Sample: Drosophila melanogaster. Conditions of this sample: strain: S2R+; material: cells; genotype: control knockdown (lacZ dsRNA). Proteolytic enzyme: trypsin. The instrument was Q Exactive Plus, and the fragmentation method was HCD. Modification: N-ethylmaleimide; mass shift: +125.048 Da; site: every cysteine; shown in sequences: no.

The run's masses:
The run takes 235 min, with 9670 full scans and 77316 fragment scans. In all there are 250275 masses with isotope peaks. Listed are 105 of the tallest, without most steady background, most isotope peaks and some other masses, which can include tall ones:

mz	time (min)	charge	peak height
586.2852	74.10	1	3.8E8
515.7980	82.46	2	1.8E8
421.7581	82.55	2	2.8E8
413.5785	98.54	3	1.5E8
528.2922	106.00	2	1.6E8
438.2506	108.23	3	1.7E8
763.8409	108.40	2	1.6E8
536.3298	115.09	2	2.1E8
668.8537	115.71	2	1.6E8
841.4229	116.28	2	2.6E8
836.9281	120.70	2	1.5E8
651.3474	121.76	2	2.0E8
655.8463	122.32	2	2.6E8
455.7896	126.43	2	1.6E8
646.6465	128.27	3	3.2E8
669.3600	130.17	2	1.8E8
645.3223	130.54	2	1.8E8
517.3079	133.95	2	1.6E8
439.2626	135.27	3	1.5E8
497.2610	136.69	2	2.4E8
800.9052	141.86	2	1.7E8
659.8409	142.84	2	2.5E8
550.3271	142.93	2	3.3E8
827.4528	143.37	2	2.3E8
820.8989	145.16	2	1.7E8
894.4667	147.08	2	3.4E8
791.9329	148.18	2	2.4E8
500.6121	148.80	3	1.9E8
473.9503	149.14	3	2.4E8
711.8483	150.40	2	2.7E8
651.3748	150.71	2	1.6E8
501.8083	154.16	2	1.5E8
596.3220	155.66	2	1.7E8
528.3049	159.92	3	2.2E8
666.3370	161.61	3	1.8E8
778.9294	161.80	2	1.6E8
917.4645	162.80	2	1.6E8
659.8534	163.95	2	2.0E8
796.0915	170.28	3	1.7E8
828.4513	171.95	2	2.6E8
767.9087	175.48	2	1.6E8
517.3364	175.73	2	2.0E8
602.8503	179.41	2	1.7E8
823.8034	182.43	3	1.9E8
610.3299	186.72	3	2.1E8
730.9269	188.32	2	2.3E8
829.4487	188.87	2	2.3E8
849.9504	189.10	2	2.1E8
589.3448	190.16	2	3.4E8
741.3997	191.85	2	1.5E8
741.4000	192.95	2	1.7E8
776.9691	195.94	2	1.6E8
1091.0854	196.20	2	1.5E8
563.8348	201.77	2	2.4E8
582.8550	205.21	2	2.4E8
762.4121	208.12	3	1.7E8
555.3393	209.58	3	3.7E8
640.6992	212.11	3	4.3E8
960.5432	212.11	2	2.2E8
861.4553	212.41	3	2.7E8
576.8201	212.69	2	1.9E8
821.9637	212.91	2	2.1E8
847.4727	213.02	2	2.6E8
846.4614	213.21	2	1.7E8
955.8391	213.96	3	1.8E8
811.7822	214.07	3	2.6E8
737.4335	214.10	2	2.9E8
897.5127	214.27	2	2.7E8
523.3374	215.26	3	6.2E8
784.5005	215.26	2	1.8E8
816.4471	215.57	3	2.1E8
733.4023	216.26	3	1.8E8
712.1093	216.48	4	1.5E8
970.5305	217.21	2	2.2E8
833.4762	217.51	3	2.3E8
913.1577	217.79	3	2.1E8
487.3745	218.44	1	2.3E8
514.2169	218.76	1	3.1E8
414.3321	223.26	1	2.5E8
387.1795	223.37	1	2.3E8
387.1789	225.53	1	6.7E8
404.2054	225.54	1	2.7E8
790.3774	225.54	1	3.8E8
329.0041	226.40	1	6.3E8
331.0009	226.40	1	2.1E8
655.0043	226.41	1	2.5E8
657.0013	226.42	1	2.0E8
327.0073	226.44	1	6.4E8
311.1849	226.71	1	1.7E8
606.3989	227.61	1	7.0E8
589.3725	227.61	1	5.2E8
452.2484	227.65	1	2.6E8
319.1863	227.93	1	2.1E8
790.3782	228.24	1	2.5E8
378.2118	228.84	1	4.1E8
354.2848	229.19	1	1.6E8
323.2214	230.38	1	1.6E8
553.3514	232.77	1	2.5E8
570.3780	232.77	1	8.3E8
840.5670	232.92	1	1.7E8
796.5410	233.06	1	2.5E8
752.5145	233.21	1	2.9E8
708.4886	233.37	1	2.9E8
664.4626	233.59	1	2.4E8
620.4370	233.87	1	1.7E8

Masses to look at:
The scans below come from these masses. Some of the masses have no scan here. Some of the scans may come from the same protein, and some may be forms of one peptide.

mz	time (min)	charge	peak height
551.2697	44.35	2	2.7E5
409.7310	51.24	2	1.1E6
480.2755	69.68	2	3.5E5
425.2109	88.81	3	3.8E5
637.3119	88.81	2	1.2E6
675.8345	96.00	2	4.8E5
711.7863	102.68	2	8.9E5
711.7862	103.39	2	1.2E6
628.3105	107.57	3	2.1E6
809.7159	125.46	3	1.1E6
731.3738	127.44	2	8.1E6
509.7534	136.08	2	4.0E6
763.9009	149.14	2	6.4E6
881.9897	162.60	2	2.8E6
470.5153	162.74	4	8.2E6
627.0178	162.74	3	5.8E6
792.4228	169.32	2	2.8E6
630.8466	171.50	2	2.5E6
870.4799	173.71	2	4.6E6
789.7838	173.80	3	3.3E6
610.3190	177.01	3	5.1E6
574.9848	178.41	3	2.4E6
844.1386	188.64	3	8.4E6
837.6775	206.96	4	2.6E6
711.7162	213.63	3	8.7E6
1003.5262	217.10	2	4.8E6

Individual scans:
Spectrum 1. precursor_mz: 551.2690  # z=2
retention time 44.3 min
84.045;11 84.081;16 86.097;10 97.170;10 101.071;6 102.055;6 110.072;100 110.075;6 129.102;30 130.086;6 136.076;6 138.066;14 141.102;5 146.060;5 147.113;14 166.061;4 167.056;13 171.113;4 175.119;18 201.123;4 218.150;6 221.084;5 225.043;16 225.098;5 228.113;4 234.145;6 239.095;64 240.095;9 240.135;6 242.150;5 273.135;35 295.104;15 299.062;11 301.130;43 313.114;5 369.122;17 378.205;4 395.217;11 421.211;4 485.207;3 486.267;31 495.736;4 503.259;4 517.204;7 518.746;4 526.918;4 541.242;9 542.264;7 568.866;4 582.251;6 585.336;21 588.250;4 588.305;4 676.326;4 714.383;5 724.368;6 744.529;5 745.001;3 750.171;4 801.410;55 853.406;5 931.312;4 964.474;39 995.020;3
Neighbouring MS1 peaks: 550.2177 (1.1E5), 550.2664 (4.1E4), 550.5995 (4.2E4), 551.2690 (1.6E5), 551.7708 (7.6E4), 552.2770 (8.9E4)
What each peak is: y1 (175.119) | y5 (585.336) | y6 (714.383) | y7 (801.410) | y8 (964.474) | b2 (301.130) | b4 (517.204) | a2 (273.135) | p-H2O++ (542.264) | Imm-E-H2O (84.045) | Imm-L/I (86.097) | Imm-E (102.055) | Imm-H (110.072) | Imm-Y (136.076)
Best match: HYSEPLAER
How sure: 0.99
Other candidates: none
Protein: RE23139p1 (CG32920, Q9VEC8)

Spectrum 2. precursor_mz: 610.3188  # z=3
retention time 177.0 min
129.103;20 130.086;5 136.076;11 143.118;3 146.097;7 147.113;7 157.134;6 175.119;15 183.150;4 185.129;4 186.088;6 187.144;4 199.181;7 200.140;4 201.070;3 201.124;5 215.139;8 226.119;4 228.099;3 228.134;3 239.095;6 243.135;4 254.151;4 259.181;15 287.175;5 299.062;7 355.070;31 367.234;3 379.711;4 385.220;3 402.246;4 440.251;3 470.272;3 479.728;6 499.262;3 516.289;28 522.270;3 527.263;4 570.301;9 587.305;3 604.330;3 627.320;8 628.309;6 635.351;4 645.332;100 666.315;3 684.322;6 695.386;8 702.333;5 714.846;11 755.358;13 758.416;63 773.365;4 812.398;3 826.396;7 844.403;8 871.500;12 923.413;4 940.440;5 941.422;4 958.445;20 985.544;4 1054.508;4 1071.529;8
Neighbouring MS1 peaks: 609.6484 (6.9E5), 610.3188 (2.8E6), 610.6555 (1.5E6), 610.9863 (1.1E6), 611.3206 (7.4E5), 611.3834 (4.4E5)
What each peak is: y1 (175.119) | y3 (402.246) | y4 (516.289) | y5 (645.332) | y6 (758.416) | y6++ (379.711) | y7 (871.500) | y8 (985.544) | b5 (587.305) | b6 (702.333) | b7 (773.365) | b8 (844.403) | b9 (958.445) | b9++ (479.728) | b10 (1071.529) | y3-NH3 (385.220) | y4-NH3 (499.262) | y5-H2O (627.320) | y5-NH3 (628.309) | b4-H2O (440.251) | b6-H2O (684.322) | b7-H2O (755.358) | b8-H2O (826.396) | b9-H2O (940.440) | b9-NH3 (941.422) | b10-NH3 (1054.508) | b10-H2O++ (527.263) | int(AN) (186.088) | int(NL-CO) (200.140) | int(LE-CO) (215.139) | int(NL) (228.134) | int(LE) (243.135)
Best match: ESKLEDAANLIENNLR
How sure: 0.99
Other candidates: none
Protein: Phospholipid-transporting ATPase (ATP8A, B7YZF8)

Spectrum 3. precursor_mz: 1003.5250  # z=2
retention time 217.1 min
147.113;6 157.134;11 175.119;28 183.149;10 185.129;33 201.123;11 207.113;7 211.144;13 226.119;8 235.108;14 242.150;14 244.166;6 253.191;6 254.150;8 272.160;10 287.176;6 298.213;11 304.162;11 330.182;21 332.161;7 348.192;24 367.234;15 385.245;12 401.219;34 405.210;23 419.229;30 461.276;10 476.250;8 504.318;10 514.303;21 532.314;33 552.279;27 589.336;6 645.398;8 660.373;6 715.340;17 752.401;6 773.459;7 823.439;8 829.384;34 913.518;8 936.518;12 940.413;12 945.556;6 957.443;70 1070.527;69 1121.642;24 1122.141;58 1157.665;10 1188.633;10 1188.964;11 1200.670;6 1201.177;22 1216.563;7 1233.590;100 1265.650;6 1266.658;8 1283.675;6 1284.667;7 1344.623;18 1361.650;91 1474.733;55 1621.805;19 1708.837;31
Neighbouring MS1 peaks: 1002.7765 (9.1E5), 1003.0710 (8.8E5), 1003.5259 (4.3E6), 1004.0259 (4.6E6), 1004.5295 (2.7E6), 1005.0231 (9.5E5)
What each peak is: y1 (175.119) | y2 (304.162) | y3 (405.210) | y4 (552.279) | y5 (715.340) | y6 (829.384) | y7 (957.443) | y8 (1070.527) | y9 (1233.590) | y10 (1361.650) | y11 (1474.733) | y12 (1621.805) | y13 (1708.837) | b2 (185.129) | b3 (298.213) | b4 (385.245) | b5 (532.314) | b6 (645.398) | b7 (773.459) | b8 (936.518) | y7-NH3 (940.413) | y9-NH3 (1216.563) | y10-NH3 (1344.623) | b4-H2O (367.234) | b5-H2O (514.303) | a2 (157.134) | a5 (504.318) | int(IS) (201.123) | int(SF-CO) (207.113) | int(SF) (235.108) | int(LQ) (242.150) | int(AIS-H2O) (254.150) | int(AIS) (272.160) | int(ISF-H2O) (330.182) | int(ISF) (348.192) | int(AISF) (419.229) | int(ISFL) (461.276) | int(SFLQ) (476.250)
Best match: IAISFLQYIQNYFTER
How sure: 0.99
Other candidates: none
Protein: SD10043p (Cap-G, Q7YU89)

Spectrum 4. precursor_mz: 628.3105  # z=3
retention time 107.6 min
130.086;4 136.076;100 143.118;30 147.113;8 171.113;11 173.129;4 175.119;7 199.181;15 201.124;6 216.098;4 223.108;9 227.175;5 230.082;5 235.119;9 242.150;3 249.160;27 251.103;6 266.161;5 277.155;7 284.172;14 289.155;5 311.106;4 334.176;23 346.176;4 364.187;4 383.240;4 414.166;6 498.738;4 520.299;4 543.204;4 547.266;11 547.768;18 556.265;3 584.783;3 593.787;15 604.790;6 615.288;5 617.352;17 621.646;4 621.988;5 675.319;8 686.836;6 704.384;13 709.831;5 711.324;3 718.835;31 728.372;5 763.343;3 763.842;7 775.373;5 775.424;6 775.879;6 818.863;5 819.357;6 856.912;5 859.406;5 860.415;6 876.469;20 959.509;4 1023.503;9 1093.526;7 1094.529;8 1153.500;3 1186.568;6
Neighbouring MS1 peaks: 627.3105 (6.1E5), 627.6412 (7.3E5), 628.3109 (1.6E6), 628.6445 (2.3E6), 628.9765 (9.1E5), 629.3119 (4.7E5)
What each peak is: y1 (147.113) | y2 (284.172) | y3 (383.240) | y4 (520.299) | y5 (617.352) | y6 (704.384) | y7 (775.424) | y8 (876.469) | y9 (1023.503) | y10 (1186.568) | y10++ (593.787) | y11++ (675.319) | y12++ (718.835) | y13++ (775.373) | y14++ (856.912) | b2 (171.113) | b3 (334.176) | b7 (860.415) | y1-NH3 (130.086) | y2-H2O (266.161) | y9-CH4SO (959.509) | y10-H2O++ (584.783) | y12-CH4SO++ (686.836) | y12-H2O++ (709.831) | a2 (143.118) | int(IS-CO) (173.129) | int(IS) (201.124) | int(SY-CO) (223.108) | int(PH) (235.119) | int(LY-CO) (249.160) | int(SY) (251.103) | int(LY) (277.155) | int(YM(ox)) (311.106) | int(YIS-H2O) (346.176) | int(YIS) (364.187) | int(SYY) (414.166) | Imm-Y (136.076) | y13++ isotope (775.879)
Best match: GLYISYYM(ox)TASPHVHK
How sure: 0.99
Other candidates: none
Protein: SD10043p (Cap-G, Q7YU89)

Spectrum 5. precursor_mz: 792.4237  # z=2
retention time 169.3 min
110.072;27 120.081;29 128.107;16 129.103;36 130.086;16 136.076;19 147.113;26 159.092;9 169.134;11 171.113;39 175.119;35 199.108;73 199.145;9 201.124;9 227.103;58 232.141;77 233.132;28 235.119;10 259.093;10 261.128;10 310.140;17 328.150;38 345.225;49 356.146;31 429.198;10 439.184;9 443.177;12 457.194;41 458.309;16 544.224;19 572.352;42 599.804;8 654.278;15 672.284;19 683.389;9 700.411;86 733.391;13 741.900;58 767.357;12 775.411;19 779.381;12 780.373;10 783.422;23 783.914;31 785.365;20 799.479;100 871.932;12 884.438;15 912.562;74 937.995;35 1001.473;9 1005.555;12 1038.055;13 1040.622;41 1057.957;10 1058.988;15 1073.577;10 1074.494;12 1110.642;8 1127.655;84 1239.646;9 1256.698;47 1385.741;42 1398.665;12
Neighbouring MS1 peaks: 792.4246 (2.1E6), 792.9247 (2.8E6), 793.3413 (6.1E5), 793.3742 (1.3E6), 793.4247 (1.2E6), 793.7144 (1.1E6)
What each peak is: y1 (175.119) | y2 (232.141) | y3 (345.225) | y4 (458.309) | y5 (572.352) | y6 (700.411) | y7 (799.479) | y8 (912.562) | y9 (1040.622) | y10 (1127.655) | y11 (1256.698) | y12 (1385.741) | y13++ (741.900) | b2 (199.108) | b3 (328.150) | b4 (457.194) | b5 (544.224) | b6 (672.284) | b7 (785.365) | b8 (884.438) | y6-NH3 (683.389) | y13-NH3++ (733.391) | b3-H2O (310.140) | b4-H2O (439.184) | b6-H2O (654.278) | b7-H2O (767.357) | a2 (171.113) | a4 (429.198) | p-H2O++ (783.422) | p-NH3++ (783.914) | int(PE) (227.103) | int(EE) (259.093) | int(PEE) (356.146) | int(PEES) (443.177)
Best match: TPEESQLVQNILGR
How sure: 0.99
Other candidates: none
Protein: Phospholipid-transporting ATPase (ATP8A, B7YZF8)

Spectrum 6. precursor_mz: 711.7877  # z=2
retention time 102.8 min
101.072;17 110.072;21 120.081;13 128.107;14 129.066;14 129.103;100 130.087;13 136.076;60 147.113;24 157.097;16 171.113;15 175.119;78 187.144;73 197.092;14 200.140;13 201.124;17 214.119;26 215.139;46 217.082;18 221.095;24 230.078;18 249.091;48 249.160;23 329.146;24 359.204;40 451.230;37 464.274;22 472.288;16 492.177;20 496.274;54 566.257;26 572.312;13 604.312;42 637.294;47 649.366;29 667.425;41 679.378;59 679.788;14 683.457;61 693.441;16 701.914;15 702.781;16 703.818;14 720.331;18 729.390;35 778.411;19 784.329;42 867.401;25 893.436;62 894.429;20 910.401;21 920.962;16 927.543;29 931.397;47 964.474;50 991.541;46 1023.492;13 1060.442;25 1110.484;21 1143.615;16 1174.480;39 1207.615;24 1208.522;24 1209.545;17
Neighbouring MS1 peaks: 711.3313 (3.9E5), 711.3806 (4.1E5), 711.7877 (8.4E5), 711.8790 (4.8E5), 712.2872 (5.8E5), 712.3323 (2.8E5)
What each peak is: y1 (175.119) | y3 (451.230) | y4 (566.257) | y5 (637.294) | y6 (784.329) | y7 (931.397) | y8 (1060.442) | y9 (1174.480) | b2 (249.091) | b4 (492.177) | y6-CH4SO (720.331) | y7-CH4SO (867.401) | y9-CH4SO (1110.484) | a2 (221.095) | p-CH4SO++ (679.788) | p-H2O++ (702.781) | Imm-F (120.081)
Best match: M(ox)TNEFM(ox)ADFER
How sure: 0.99
Other candidates: none
Protein: RE23139p1 (CG32920, Q9VEC8)

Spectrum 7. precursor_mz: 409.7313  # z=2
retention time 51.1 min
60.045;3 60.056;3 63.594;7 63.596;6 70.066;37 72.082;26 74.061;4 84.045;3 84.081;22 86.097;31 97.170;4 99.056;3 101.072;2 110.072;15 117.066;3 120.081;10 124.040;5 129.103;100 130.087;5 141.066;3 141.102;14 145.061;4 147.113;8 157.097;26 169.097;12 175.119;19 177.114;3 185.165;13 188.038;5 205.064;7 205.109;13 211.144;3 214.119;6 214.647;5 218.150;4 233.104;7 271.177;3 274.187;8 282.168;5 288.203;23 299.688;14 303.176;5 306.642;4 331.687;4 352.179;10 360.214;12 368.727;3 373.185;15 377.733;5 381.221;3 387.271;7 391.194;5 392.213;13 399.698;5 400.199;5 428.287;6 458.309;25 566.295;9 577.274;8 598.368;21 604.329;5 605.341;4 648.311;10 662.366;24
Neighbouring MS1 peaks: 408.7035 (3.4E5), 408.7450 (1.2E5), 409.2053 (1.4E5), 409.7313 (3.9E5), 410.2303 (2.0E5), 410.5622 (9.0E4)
What each peak is: y1 (175.119) | y2 (274.187) | y3 (387.271) | y4 (458.309) | y5 (605.341) | y5++ (303.176) | y6 (662.366) | y6++ (331.687) | y7++ (381.221) | b2 (157.097) | b3 (214.119) | y5-CH4SO++ (271.177) | y6-CH4SO (598.368) | y6-CH4SO++ (299.688) | a2 (129.103) | p-CH4SO++ (377.733) | int(GM(ox)) (205.064) | Imm-V (72.082) | Imm-L/I (86.097)
Best match: GVGM(ox)AIVR
How sure: 0.99
Other candidates: none
Protein: SD10043p (Cap-G, Q7YU89)

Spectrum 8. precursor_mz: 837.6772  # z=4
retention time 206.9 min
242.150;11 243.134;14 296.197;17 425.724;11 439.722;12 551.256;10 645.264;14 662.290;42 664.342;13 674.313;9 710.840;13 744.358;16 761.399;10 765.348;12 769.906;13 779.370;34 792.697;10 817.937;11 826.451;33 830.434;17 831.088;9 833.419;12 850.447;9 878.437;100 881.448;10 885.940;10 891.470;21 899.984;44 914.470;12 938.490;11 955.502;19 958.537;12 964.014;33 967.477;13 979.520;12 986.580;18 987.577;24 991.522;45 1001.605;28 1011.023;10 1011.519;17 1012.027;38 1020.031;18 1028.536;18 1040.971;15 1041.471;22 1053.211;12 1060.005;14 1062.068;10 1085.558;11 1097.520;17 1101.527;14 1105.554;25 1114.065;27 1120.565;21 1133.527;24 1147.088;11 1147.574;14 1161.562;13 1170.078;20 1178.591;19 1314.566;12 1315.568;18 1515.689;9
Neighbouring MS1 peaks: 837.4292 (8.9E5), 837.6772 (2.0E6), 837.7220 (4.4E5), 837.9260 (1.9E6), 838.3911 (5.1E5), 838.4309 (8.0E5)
What each peak is: no ion series assigned
Best match: no confident match

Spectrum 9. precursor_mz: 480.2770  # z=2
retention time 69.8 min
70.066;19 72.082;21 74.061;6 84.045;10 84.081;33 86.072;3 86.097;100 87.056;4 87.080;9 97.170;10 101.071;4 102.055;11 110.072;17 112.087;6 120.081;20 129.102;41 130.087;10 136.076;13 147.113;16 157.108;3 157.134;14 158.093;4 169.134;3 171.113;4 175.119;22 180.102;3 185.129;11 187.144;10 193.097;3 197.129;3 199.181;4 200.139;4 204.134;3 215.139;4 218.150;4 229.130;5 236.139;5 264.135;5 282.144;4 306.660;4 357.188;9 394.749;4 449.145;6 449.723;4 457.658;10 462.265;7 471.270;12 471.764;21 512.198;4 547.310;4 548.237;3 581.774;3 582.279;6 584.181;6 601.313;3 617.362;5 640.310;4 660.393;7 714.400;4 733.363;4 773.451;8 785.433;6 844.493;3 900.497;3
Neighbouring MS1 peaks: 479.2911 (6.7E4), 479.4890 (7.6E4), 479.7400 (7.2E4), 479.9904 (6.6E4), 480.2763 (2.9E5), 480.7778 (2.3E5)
What each peak is: y1 (175.119) | b5 (601.313) | b6 (714.400) | b7 (785.433) | y1-H2O (157.108) | y1-NH3 (158.093) | y2-NH3 (229.130) | p-H2O++ (471.270) | p-NH3++ (471.764) | Imm-E-H2O (84.045) | Imm-L/I (86.097) | Imm-E (102.055) | Imm-R-NH3 (112.087)
Best match: RLEMAIAR
How sure: 0.90
Other candidates: none
Protein: SD10043p (Cap-G, Q7YU89)

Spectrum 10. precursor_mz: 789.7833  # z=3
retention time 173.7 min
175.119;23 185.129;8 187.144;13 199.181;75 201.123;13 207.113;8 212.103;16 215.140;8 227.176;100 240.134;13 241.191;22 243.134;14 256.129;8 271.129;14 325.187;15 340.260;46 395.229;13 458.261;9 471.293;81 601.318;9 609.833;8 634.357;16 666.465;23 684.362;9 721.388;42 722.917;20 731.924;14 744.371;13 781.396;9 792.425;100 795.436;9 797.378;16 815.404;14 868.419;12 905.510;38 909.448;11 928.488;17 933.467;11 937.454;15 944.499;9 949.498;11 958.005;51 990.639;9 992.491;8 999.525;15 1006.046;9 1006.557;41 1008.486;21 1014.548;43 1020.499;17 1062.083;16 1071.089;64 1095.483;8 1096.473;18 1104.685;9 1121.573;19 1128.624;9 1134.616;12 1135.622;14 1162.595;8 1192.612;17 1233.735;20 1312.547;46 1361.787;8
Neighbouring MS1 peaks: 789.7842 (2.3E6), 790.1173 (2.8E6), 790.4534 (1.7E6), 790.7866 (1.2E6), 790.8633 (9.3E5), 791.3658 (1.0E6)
What each peak is: y4 (471.293) | y5 (634.357) | y6 (721.388) | y7 (792.425) | y8 (905.510) | y9 (1006.557) | y10 (1134.616) | y17++ (958.005) | y18++ (1014.548) | y19++ (1071.089) | b2 (227.176) | b3 (340.260) | b6 (666.465) | b9 (990.639) | b10 (1104.685) | b11 (1233.735) | b12 (1361.787) | b13++ (731.924) | y17-NH3++ (949.498) | y19-H2O++ (1062.083) | b13-H2O++ (722.917) | a2 (199.181) | int(IA) (185.129) | int(TI-CO) (187.144) | int(PN) (212.103) | int(TI) (215.140) | int(PLN) (325.187) | y10 isotope (1135.622)
Best match: LLLLGRPLNNEQTIASYPNIK
How sure: 0.99
Other candidates: none
Protein: RE23139p1 (CG32920, Q9VEC8)
Further peaks fit a co-eluting peptide: TATIAIANTWLTM(ox)R (2+, m/z 789.92): y1 (175.119) | b5 (458.261) | y7 (937.454) | y9 (1121.573) | y10 (1192.612)

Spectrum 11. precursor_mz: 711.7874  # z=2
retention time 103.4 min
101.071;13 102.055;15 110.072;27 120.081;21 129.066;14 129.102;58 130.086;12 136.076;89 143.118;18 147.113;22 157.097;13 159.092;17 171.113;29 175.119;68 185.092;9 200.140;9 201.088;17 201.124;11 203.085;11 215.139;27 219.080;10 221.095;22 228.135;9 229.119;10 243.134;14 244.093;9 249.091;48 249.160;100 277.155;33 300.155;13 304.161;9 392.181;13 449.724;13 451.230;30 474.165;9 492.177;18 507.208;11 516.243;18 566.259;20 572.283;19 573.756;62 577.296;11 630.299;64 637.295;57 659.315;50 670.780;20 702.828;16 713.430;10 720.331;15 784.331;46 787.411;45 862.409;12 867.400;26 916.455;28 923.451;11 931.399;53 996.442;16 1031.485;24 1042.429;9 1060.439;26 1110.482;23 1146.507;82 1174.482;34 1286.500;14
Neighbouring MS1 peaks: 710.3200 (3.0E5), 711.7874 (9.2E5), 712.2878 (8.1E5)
The same precursor as scan 6. The peaks in common include scan 6's y1, y3, y4, y5, y6, y7, y8 and y9.
What each peak is: y1 (175.119) | y2 (304.161) | y3 (451.230) | y4 (566.259) | y5 (637.295) | y6 (784.331) | y7 (931.399) | y8 (1060.439) | y9 (1174.482) | b2 (249.091) | b4 (492.177) | y6-CH4SO (720.331) | y7-CH4SO (867.400) | y8-CH4SO (996.442) | y8-H2O (1042.429) | y9-CH4SO (1110.482) | b2-CH4SO (185.092) | b4-H2O (474.165) | a2 (221.095) | Imm-E (102.055) | Imm-F (120.081)
Best match: M(ox)TNEFM(ox)ADFER
How sure: 0.99
Other candidates: none
Protein: RE23139p1 (CG32920, Q9VEC8)

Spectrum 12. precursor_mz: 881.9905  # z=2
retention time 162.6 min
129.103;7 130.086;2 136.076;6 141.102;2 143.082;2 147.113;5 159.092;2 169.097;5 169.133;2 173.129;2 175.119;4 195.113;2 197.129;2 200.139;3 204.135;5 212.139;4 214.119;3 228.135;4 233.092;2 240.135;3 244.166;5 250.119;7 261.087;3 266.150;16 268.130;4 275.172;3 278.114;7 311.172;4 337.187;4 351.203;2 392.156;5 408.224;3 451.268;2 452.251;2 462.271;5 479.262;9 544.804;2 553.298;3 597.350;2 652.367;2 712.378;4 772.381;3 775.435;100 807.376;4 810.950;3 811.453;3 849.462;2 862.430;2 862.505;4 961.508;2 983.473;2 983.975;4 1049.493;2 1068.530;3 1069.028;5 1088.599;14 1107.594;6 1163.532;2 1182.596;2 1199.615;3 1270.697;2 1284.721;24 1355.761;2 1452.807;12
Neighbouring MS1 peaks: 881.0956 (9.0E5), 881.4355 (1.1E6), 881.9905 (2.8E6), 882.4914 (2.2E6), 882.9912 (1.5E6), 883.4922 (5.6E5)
What each peak is: y1 (147.113) | y2 (204.135) | y3 (351.203) | y4 (452.251) | y5 (553.298) | y6 (652.367) | y8 (862.505) | y10 (1088.599) | y10++ (544.804) | y12 (1284.721) | y13 (1355.761) | y14 (1452.807) | y15++ (775.435) | y16++ (810.950) | b2 (143.082) | b3 (214.119) | b4 (311.172) | b5 (408.224) | b6 (479.262) | y1-H2O (129.103) | y1-NH3 (130.086) | a6 (451.268) | int(AP-CO) (141.102) | int(AP) (169.097) | int(PV-CO) (169.133) | int(PP) (195.113) | int(PV) (197.129) | int(AAP) (240.135) | int(APP) (266.150) | int(AAPP) (337.187) | int(PPAPV) (462.271) | y16++ isotope (811.453)
Best match: AAAPPAPVPEPIVTTFGK
How sure: 0.99
Other candidates: none
Protein: SD10043p (Cap-G, Q7YU89)

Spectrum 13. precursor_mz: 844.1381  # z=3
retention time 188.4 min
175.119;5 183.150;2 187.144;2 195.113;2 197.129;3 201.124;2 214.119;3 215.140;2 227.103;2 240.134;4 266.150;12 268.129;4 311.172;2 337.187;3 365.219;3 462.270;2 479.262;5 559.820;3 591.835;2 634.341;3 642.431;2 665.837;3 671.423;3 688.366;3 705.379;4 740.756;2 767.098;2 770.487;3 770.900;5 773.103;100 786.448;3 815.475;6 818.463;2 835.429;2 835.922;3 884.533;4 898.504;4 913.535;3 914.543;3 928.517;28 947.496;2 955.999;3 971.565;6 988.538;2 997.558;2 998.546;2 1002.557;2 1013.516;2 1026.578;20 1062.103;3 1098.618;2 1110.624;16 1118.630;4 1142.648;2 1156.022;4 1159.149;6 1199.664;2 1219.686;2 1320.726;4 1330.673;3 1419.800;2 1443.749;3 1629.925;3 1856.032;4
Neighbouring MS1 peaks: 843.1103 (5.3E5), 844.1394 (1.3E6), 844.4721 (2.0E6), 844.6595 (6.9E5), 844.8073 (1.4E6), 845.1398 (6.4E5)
Relative to scan 12, this peptide measures about 767.43 Da heavier. Recurring here: scan 12's b3, b4 and b6. Moved by the same mass: that scan's y1 to 914.543 (y8 here), y2 to 971.565 (y9 here), y3 to 1118.630 (y10 here), y4 to 1219.686 (y11 here), y5 to 1320.726 (y12 here).
What each peak is: y1 (175.119) | y6 (671.423) | y7 (786.448) | y8 (914.543) | y9 (971.565) | y10 (1118.630) | y10++ (559.820) | y11 (1219.686) | y12 (1320.726) | y13 (1419.800) | y15 (1629.925) | y15++ (815.475) | y17 (1856.032) | y17++ (928.517) | y19++ (1026.578) | y20++ (1062.103) | y21++ (1110.624) | y22++ (1159.149) | y22+++ (773.103) | b3 (214.119) | b4 (311.172) | b6 (479.262) | int(AAP) (240.134) | int(APP) (266.150) | int(AAPP) (337.187) | int(PAPV) (365.219) | int(PPAPV) (462.270)
Best match: AAAPPAPVPEPIVTTFGKDNIVGIR
How sure: 0.99
Other candidates: none
Protein: SD10043p (Cap-G, Q7YU89)
Further peaks fit a co-eluting peptide: FPSDEDLNGAAVALLR (2+, m/z 844.44): y6 (642.431) | y8 (770.487) | y9 (884.533) | y14 (1443.749)

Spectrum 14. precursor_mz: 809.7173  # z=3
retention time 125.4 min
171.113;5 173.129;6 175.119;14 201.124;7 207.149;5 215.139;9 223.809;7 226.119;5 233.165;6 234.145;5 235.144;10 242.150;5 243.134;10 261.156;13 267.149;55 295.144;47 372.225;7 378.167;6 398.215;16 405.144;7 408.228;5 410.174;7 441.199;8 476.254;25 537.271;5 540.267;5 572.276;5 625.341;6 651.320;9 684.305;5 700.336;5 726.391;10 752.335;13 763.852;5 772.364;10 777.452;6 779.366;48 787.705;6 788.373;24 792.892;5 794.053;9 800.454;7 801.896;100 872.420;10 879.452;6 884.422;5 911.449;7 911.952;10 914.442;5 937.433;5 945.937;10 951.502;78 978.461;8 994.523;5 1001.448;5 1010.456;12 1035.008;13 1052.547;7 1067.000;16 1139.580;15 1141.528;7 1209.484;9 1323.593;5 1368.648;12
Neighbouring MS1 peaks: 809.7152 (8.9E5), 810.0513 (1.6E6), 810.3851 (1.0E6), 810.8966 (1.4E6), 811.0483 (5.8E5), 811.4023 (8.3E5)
What each peak is: y2 (261.156) | y3 (398.215) | y5 (625.341) | y6 (726.391) | y8 (951.502) | y8++ (476.254) | y9 (1052.547) | y10 (1139.580) | y13++ (772.364) | y15++ (872.420) | y16++ (945.937) | y17++ (1010.456) | y18++ (1067.000) | b2 (295.144) | b3 (408.228) | b4 (537.271) | b5 (684.305) | b7 (884.422) | b9 (1141.528) | y13-NH3++ (763.852) | y16-NH3++ (937.433) | y17-CH4SO++ (978.461) | y17-H2O++ (1001.448) | y18-CH4SO++ (1035.008) | a2 (267.149) | int(TV-CO) (173.129) | int(TV) (201.124) | int(LE-CO) (215.139) | int(PQ) (226.119) | int(LE) (243.134) | int(QEM(ox)) (405.144)
Best match: FFLEM(ox)TVQEM(ox)STPQTNIHNK
How sure: 0.99
Other candidates: none
Protein: SD10043p (Cap-G, Q7YU89)

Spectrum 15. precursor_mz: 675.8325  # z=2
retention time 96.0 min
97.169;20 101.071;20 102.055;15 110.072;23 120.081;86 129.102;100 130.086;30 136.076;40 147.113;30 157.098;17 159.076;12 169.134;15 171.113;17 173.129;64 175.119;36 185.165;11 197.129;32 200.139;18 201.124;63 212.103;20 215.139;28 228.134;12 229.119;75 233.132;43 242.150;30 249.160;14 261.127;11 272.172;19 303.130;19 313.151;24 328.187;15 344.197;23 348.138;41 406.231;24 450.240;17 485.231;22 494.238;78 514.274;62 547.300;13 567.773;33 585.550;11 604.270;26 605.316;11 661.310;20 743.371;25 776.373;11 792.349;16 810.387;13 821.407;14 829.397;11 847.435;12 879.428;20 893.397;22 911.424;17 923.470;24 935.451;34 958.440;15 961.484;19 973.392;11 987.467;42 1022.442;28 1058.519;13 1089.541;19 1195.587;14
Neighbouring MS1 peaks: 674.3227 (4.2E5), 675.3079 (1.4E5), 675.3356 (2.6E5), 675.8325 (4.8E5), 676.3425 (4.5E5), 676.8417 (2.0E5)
What each peak is: y1 (147.113) | y4 (450.240) | y7 (821.407) | y8 (935.451) | b3 (303.130) | b9 (958.440) | y1-H2O (129.102) | y1-NH3 (130.086) | Imm-E (102.055)
Best match: TSNLNEELGM(ox)VK
How sure: 0.90
Other candidates: none
Protein: Phospholipid-transporting ATPase (ATP8A, B7YZF8)

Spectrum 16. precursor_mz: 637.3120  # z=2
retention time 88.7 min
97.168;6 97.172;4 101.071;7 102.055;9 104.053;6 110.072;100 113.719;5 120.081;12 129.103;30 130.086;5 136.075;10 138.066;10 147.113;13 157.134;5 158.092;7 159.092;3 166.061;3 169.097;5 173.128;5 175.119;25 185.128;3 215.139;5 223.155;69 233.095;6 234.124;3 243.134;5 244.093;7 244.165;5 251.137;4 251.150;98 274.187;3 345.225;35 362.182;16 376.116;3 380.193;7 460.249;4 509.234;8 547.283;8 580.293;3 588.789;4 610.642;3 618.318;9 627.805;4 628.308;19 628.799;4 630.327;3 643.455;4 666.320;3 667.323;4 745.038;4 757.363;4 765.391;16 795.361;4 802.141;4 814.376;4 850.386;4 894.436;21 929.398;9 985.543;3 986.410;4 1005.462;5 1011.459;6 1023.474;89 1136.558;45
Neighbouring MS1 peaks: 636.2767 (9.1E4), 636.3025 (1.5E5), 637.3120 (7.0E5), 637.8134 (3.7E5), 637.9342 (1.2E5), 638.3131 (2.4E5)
What each peak is: y1 (175.119) | y3 (345.225) | y4 (460.249) | y5 (547.283) | y6 (618.318) | y7 (765.391) | y8 (894.436) | y9 (1023.474) | y10 (1136.558) | b2 (251.150) | b3 (380.193) | b4 (509.234) | b7 (814.376) | b8 (929.398) | b9 (986.410) | y1-NH3 (158.092) | y9-H2O (1005.462) | b3-H2O (362.182) | a2 (223.155) | p-H2O++ (628.308) | p-NH3++ (628.799) | int(LE-CO) (215.139) | int(LE) (243.134) | Imm-E (102.055) | Imm-H (110.072) | Imm-F (120.081)
Best match: HLEEFASDGLR
How sure: 0.99
Other candidates: none
Protein: Phospholipid-transporting ATPase (ATP8A, B7YZF8)

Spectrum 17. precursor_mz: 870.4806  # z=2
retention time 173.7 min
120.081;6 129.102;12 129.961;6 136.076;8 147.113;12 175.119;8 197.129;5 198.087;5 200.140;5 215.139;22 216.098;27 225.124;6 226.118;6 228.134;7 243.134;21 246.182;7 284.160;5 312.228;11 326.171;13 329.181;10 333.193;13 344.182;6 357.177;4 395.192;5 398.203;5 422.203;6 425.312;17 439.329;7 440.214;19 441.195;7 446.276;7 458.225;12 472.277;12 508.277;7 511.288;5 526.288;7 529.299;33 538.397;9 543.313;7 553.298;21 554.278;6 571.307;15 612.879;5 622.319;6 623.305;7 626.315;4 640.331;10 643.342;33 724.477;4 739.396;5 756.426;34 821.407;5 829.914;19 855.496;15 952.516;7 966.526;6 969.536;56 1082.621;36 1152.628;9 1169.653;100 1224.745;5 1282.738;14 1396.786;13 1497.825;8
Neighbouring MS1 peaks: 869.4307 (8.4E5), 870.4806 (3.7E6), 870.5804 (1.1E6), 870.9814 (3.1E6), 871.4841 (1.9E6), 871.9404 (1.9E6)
What each peak is: y1 (147.113) | y2 (246.182) | y4 (472.277) | y5 (529.299) | y6 (643.342) | y7 (756.426) | y8 (855.496) | y9 (969.536) | y10 (1082.621) | y11 (1169.653) | y12 (1282.738) | y13 (1396.786) | y14 (1497.825) | b2 (243.134) | b3 (344.182) | b4 (458.225) | b5 (571.307) | y1-H2O (129.102) | y5-H2O (511.288) | y6-NH3 (626.315) | y7-NH3 (739.396) | y9-NH3 (952.516) | y11-NH3 (1152.628) | b2-H2O (225.124) | b3-H2O (326.171) | b4-H2O (440.214) | b4-NH3 (441.195) | b5-H2O (553.298) | b5-NH3 (554.278) | b6-H2O (640.331) | b9-H2O (966.526) | a2 (215.139) | a5 (543.313) | int(TN-H2O) (198.087) | int(NL-CO) (200.140) | int(TN) (216.098) | int(NL) (228.134) | int(LTN) (329.181)
Best match: ELTNLSINVLNGPEVK
How sure: 0.99
Other candidates: none
Protein: SD10043p (Cap-G, Q7YU89)

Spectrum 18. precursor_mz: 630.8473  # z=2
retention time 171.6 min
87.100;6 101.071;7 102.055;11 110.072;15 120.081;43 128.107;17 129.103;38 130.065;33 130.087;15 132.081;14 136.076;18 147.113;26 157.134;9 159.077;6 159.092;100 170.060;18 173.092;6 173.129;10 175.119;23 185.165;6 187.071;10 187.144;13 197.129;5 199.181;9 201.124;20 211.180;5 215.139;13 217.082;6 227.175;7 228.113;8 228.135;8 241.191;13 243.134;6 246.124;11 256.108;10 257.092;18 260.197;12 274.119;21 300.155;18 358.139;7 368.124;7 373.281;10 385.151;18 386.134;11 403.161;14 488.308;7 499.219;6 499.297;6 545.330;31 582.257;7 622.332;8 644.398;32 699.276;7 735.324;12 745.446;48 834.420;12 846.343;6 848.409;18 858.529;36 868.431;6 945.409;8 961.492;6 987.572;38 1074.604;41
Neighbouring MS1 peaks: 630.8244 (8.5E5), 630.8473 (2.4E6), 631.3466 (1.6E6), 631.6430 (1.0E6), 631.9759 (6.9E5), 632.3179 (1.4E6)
What each peak is: y1 (147.113) | y2 (260.197) | y3 (373.281) | y4 (488.308) | y5 (545.330) | y6 (644.398) | y7 (745.446) | y8 (858.529) | y9 (987.572) | y10 (1074.604) | b2 (274.119) | b3 (403.161) | y1-H2O (129.103) | y1-NH3 (130.087) | b2-H2O (256.108) | b3-H2O (385.151) | a2 (246.124) | p-NH3++ (622.332) | int(TV-CO) (173.129) | int(LT-CO) (187.144) | int(LT-H2O) (197.129) | int(II-CO) (199.181) | int(TV) (201.124) | int(LT) (215.139) | int(SE) (217.082) | int(II) (227.175) | int(EL) (243.134) | Imm-E (102.055) | Imm-W (159.092)
Best match: WSELTVGDIIK
How sure: 0.99
Other candidates: none
Protein: Phospholipid-transporting ATPase (ATP8A, B7YZF8)

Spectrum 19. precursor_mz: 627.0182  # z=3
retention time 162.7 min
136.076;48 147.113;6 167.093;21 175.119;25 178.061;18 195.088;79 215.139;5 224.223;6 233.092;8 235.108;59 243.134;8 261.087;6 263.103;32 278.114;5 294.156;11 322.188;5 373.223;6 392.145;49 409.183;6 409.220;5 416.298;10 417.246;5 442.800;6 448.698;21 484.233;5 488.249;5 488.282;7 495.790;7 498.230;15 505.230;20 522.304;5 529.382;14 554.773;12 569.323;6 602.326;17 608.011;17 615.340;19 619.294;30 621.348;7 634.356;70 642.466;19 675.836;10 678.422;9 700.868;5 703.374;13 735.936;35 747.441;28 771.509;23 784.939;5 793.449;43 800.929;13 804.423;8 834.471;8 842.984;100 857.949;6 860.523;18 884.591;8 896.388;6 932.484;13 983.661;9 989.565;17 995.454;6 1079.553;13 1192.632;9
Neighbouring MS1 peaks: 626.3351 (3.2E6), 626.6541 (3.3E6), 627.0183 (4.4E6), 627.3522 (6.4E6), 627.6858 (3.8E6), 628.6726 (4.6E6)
What each peak is: y1 (175.119) | y3 (416.298) | y4 (529.382) | y5 (642.466) | y6 (771.509) | y7 (884.591) | y7++ (442.800) | y8 (983.661) | y11++ (678.422) | y12++ (735.936) | y13++ (793.449) | y14++ (842.984) | y15+++ (608.011) | b2 (195.088) | b3 (294.156) | b4 (409.183) | b8 (896.388) | b8++ (448.698) | b9 (995.454) | b9++ (498.230) | b10++ (554.773) | b11++ (619.294) | b12++ (675.836) | y13-NH3++ (784.939) | y14-NH3++ (834.471) | a2 (167.093) | p-NH3+++ (621.348) | int(LE-CO) (215.139) | int(LE) (243.134)
Best match: GHVDDRTDVLELLLKR
How sure: 0.99
Other candidates: none
Protein: SD10043p (Cap-G, Q7YU89)
Further peaks fit a co-eluting peptide: YNSIAHIFGATTNALER (3+, m/z 626.65): b2 (278.114) | y3 (417.246) | y4 (488.282) | y5 (602.326) | y6 (703.374) | y7 (804.423) | y9 (932.484) | y10 (1079.553) | y11 (1192.632)

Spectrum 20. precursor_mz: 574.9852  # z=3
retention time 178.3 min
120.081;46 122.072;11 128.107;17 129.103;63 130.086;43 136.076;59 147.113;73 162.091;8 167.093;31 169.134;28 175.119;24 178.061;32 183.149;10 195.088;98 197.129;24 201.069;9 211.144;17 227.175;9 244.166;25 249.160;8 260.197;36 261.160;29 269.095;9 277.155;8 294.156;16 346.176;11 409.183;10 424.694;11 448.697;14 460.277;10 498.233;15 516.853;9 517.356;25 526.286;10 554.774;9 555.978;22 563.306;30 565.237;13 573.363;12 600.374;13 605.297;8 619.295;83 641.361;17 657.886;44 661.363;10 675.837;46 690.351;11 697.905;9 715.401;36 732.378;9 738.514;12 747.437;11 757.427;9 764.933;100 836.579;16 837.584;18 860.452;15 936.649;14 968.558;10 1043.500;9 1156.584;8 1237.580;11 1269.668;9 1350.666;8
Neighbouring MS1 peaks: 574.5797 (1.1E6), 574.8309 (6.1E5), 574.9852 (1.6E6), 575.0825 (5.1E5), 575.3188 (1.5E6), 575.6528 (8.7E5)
Compared with scan 19, this peptide measures about 156.10 Da lighter. The peaks in common include scan 19's b2, b3, b4, b8++, b9++, b10++, b11++ and b12++. Shifted by that mass, divided by the ion's charge: that scan's y3 to 260.197 (y2 here), y11++ to 600.374 (y10++ here), y12++ to 657.886 (y11++ here), y13++ to 715.401 (y12++ here), y14++ to 764.933 (y13++ here).
What each peak is: y1 (147.113) | y2 (260.197) | y10++ (600.374) | y11++ (657.886) | y12++ (715.401) | y13++ (764.933) | y14+++ (555.978) | b2 (195.088) | b3 (294.156) | b4 (409.183) | b8++ (448.697) | b9++ (498.233) | b10++ (554.774) | b11 (1237.580) | b11++ (619.295) | b12 (1350.666) | b12++ (675.837) | b13++ (732.378) | y1-H2O (129.103) | y1-NH3 (130.086) | a2 (167.093) | int(LL) (227.175)
Best match: GHVDDRTDVLELLLK
How sure: 0.99
Other candidates: none
Protein: SD10043p (Cap-G, Q7YU89)

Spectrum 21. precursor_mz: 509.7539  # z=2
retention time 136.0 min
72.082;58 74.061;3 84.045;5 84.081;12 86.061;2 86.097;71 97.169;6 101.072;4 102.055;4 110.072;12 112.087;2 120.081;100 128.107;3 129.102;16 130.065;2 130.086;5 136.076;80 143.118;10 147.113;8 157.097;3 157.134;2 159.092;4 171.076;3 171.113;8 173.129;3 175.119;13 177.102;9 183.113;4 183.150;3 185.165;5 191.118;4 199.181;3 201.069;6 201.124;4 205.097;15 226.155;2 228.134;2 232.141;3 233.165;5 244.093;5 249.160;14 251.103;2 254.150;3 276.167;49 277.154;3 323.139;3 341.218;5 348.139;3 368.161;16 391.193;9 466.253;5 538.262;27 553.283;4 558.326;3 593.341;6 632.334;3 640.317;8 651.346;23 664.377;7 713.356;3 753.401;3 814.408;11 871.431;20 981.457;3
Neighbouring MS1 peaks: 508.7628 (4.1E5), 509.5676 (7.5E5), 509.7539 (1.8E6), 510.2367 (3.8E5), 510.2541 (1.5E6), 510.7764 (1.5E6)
What each peak is: y1 (175.119) | y2 (276.167) | y3 (391.193) | y4 (538.262) | y5 (651.346) | y6 (814.408) | y7 (871.431) | b2 (205.097) | b3 (368.161) | a2 (177.102) | int(YI-CO) (249.160) | int(YI) (277.154) | Imm-T (74.061) | Imm-L/I (86.097) | Imm-R-NH3 (112.087) | Imm-F (120.081) | Imm-Y (136.076)
Best match: FGYIFDTR
How sure: 0.99
Other candidates: none
Protein: Phospholipid-transporting ATPase (ATP8A, B7YZF8)

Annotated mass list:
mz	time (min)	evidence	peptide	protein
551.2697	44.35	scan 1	HYSEPLAER	RE23139p1 (Q9VEC8)
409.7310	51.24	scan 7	GVGM(ox)AIVR	Cap-G
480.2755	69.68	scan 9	RLEMAIAR	Cap-G
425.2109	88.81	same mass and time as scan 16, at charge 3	HLEEFASDGLR	ATP8A
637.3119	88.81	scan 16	HLEEFASDGLR	ATP8A
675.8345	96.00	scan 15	TSNLNEELGM(ox)VK	ATP8A
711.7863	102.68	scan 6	M(ox)TNEFM(ox)ADFER	RE23139p1 (Q9VEC8)
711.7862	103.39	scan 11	M(ox)TNEFM(ox)ADFER	RE23139p1 (Q9VEC8)
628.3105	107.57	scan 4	GLYISYYM(ox)TASPHVHK	Cap-G
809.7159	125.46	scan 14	FFLEM(ox)TVQEM(ox)STPQTNIHNK	Cap-G
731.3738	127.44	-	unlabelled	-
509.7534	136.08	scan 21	FGYIFDTR	ATP8A
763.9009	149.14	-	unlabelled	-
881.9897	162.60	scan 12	AAAPPAPVPEPIVTTFGK	Cap-G
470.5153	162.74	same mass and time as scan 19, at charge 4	GHVDDRTDVLELLLKR	Cap-G
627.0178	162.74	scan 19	GHVDDRTDVLELLLKR	Cap-G
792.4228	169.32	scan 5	TPEESQLVQNILGR	ATP8A
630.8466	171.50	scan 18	WSELTVGDIIK	ATP8A
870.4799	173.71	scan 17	ELTNLSINVLNGPEVK	Cap-G
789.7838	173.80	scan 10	LLLLGRPLNNEQTIASYPNIK	RE23139p1 (Q9VEC8)
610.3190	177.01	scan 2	ESKLEDAANLIENNLR	ATP8A
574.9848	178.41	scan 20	GHVDDRTDVLELLLK	Cap-G
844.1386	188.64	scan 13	AAAPPAPVPEPIVTTFGKDNIVGIR	Cap-G
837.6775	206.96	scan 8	unlabelled	-
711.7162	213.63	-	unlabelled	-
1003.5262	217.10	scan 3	IAISFLQYIQNYFTER	Cap-G

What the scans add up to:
- Scans 1, 6, 10 and 11: 3 peptides of RE23139p1 (CG32920, Q9VEC8). These scans cover residues 43-63 and 88-107 of its 130 residues.
- Scans 2, 5, 15, 16, 18 and 21: 6 peptides of Phospholipid-transporting ATPase (ATP8A, B7YZF8). These scans cover residues 328-338, 573-584, 616-629, 678-685, 756-766 and 798-813 of its 1350 residues.
- Scans 3, 4, 7, 9, 12, 13, 14, 17, 19 and 20: 10 peptides of SD10043p (Cap-G, Q7YU89). These scans cover residues 604-619, 758-765, 774-789, 847-882, 892-907, 1005-1029 and 1077-1084 of its 1351 residues.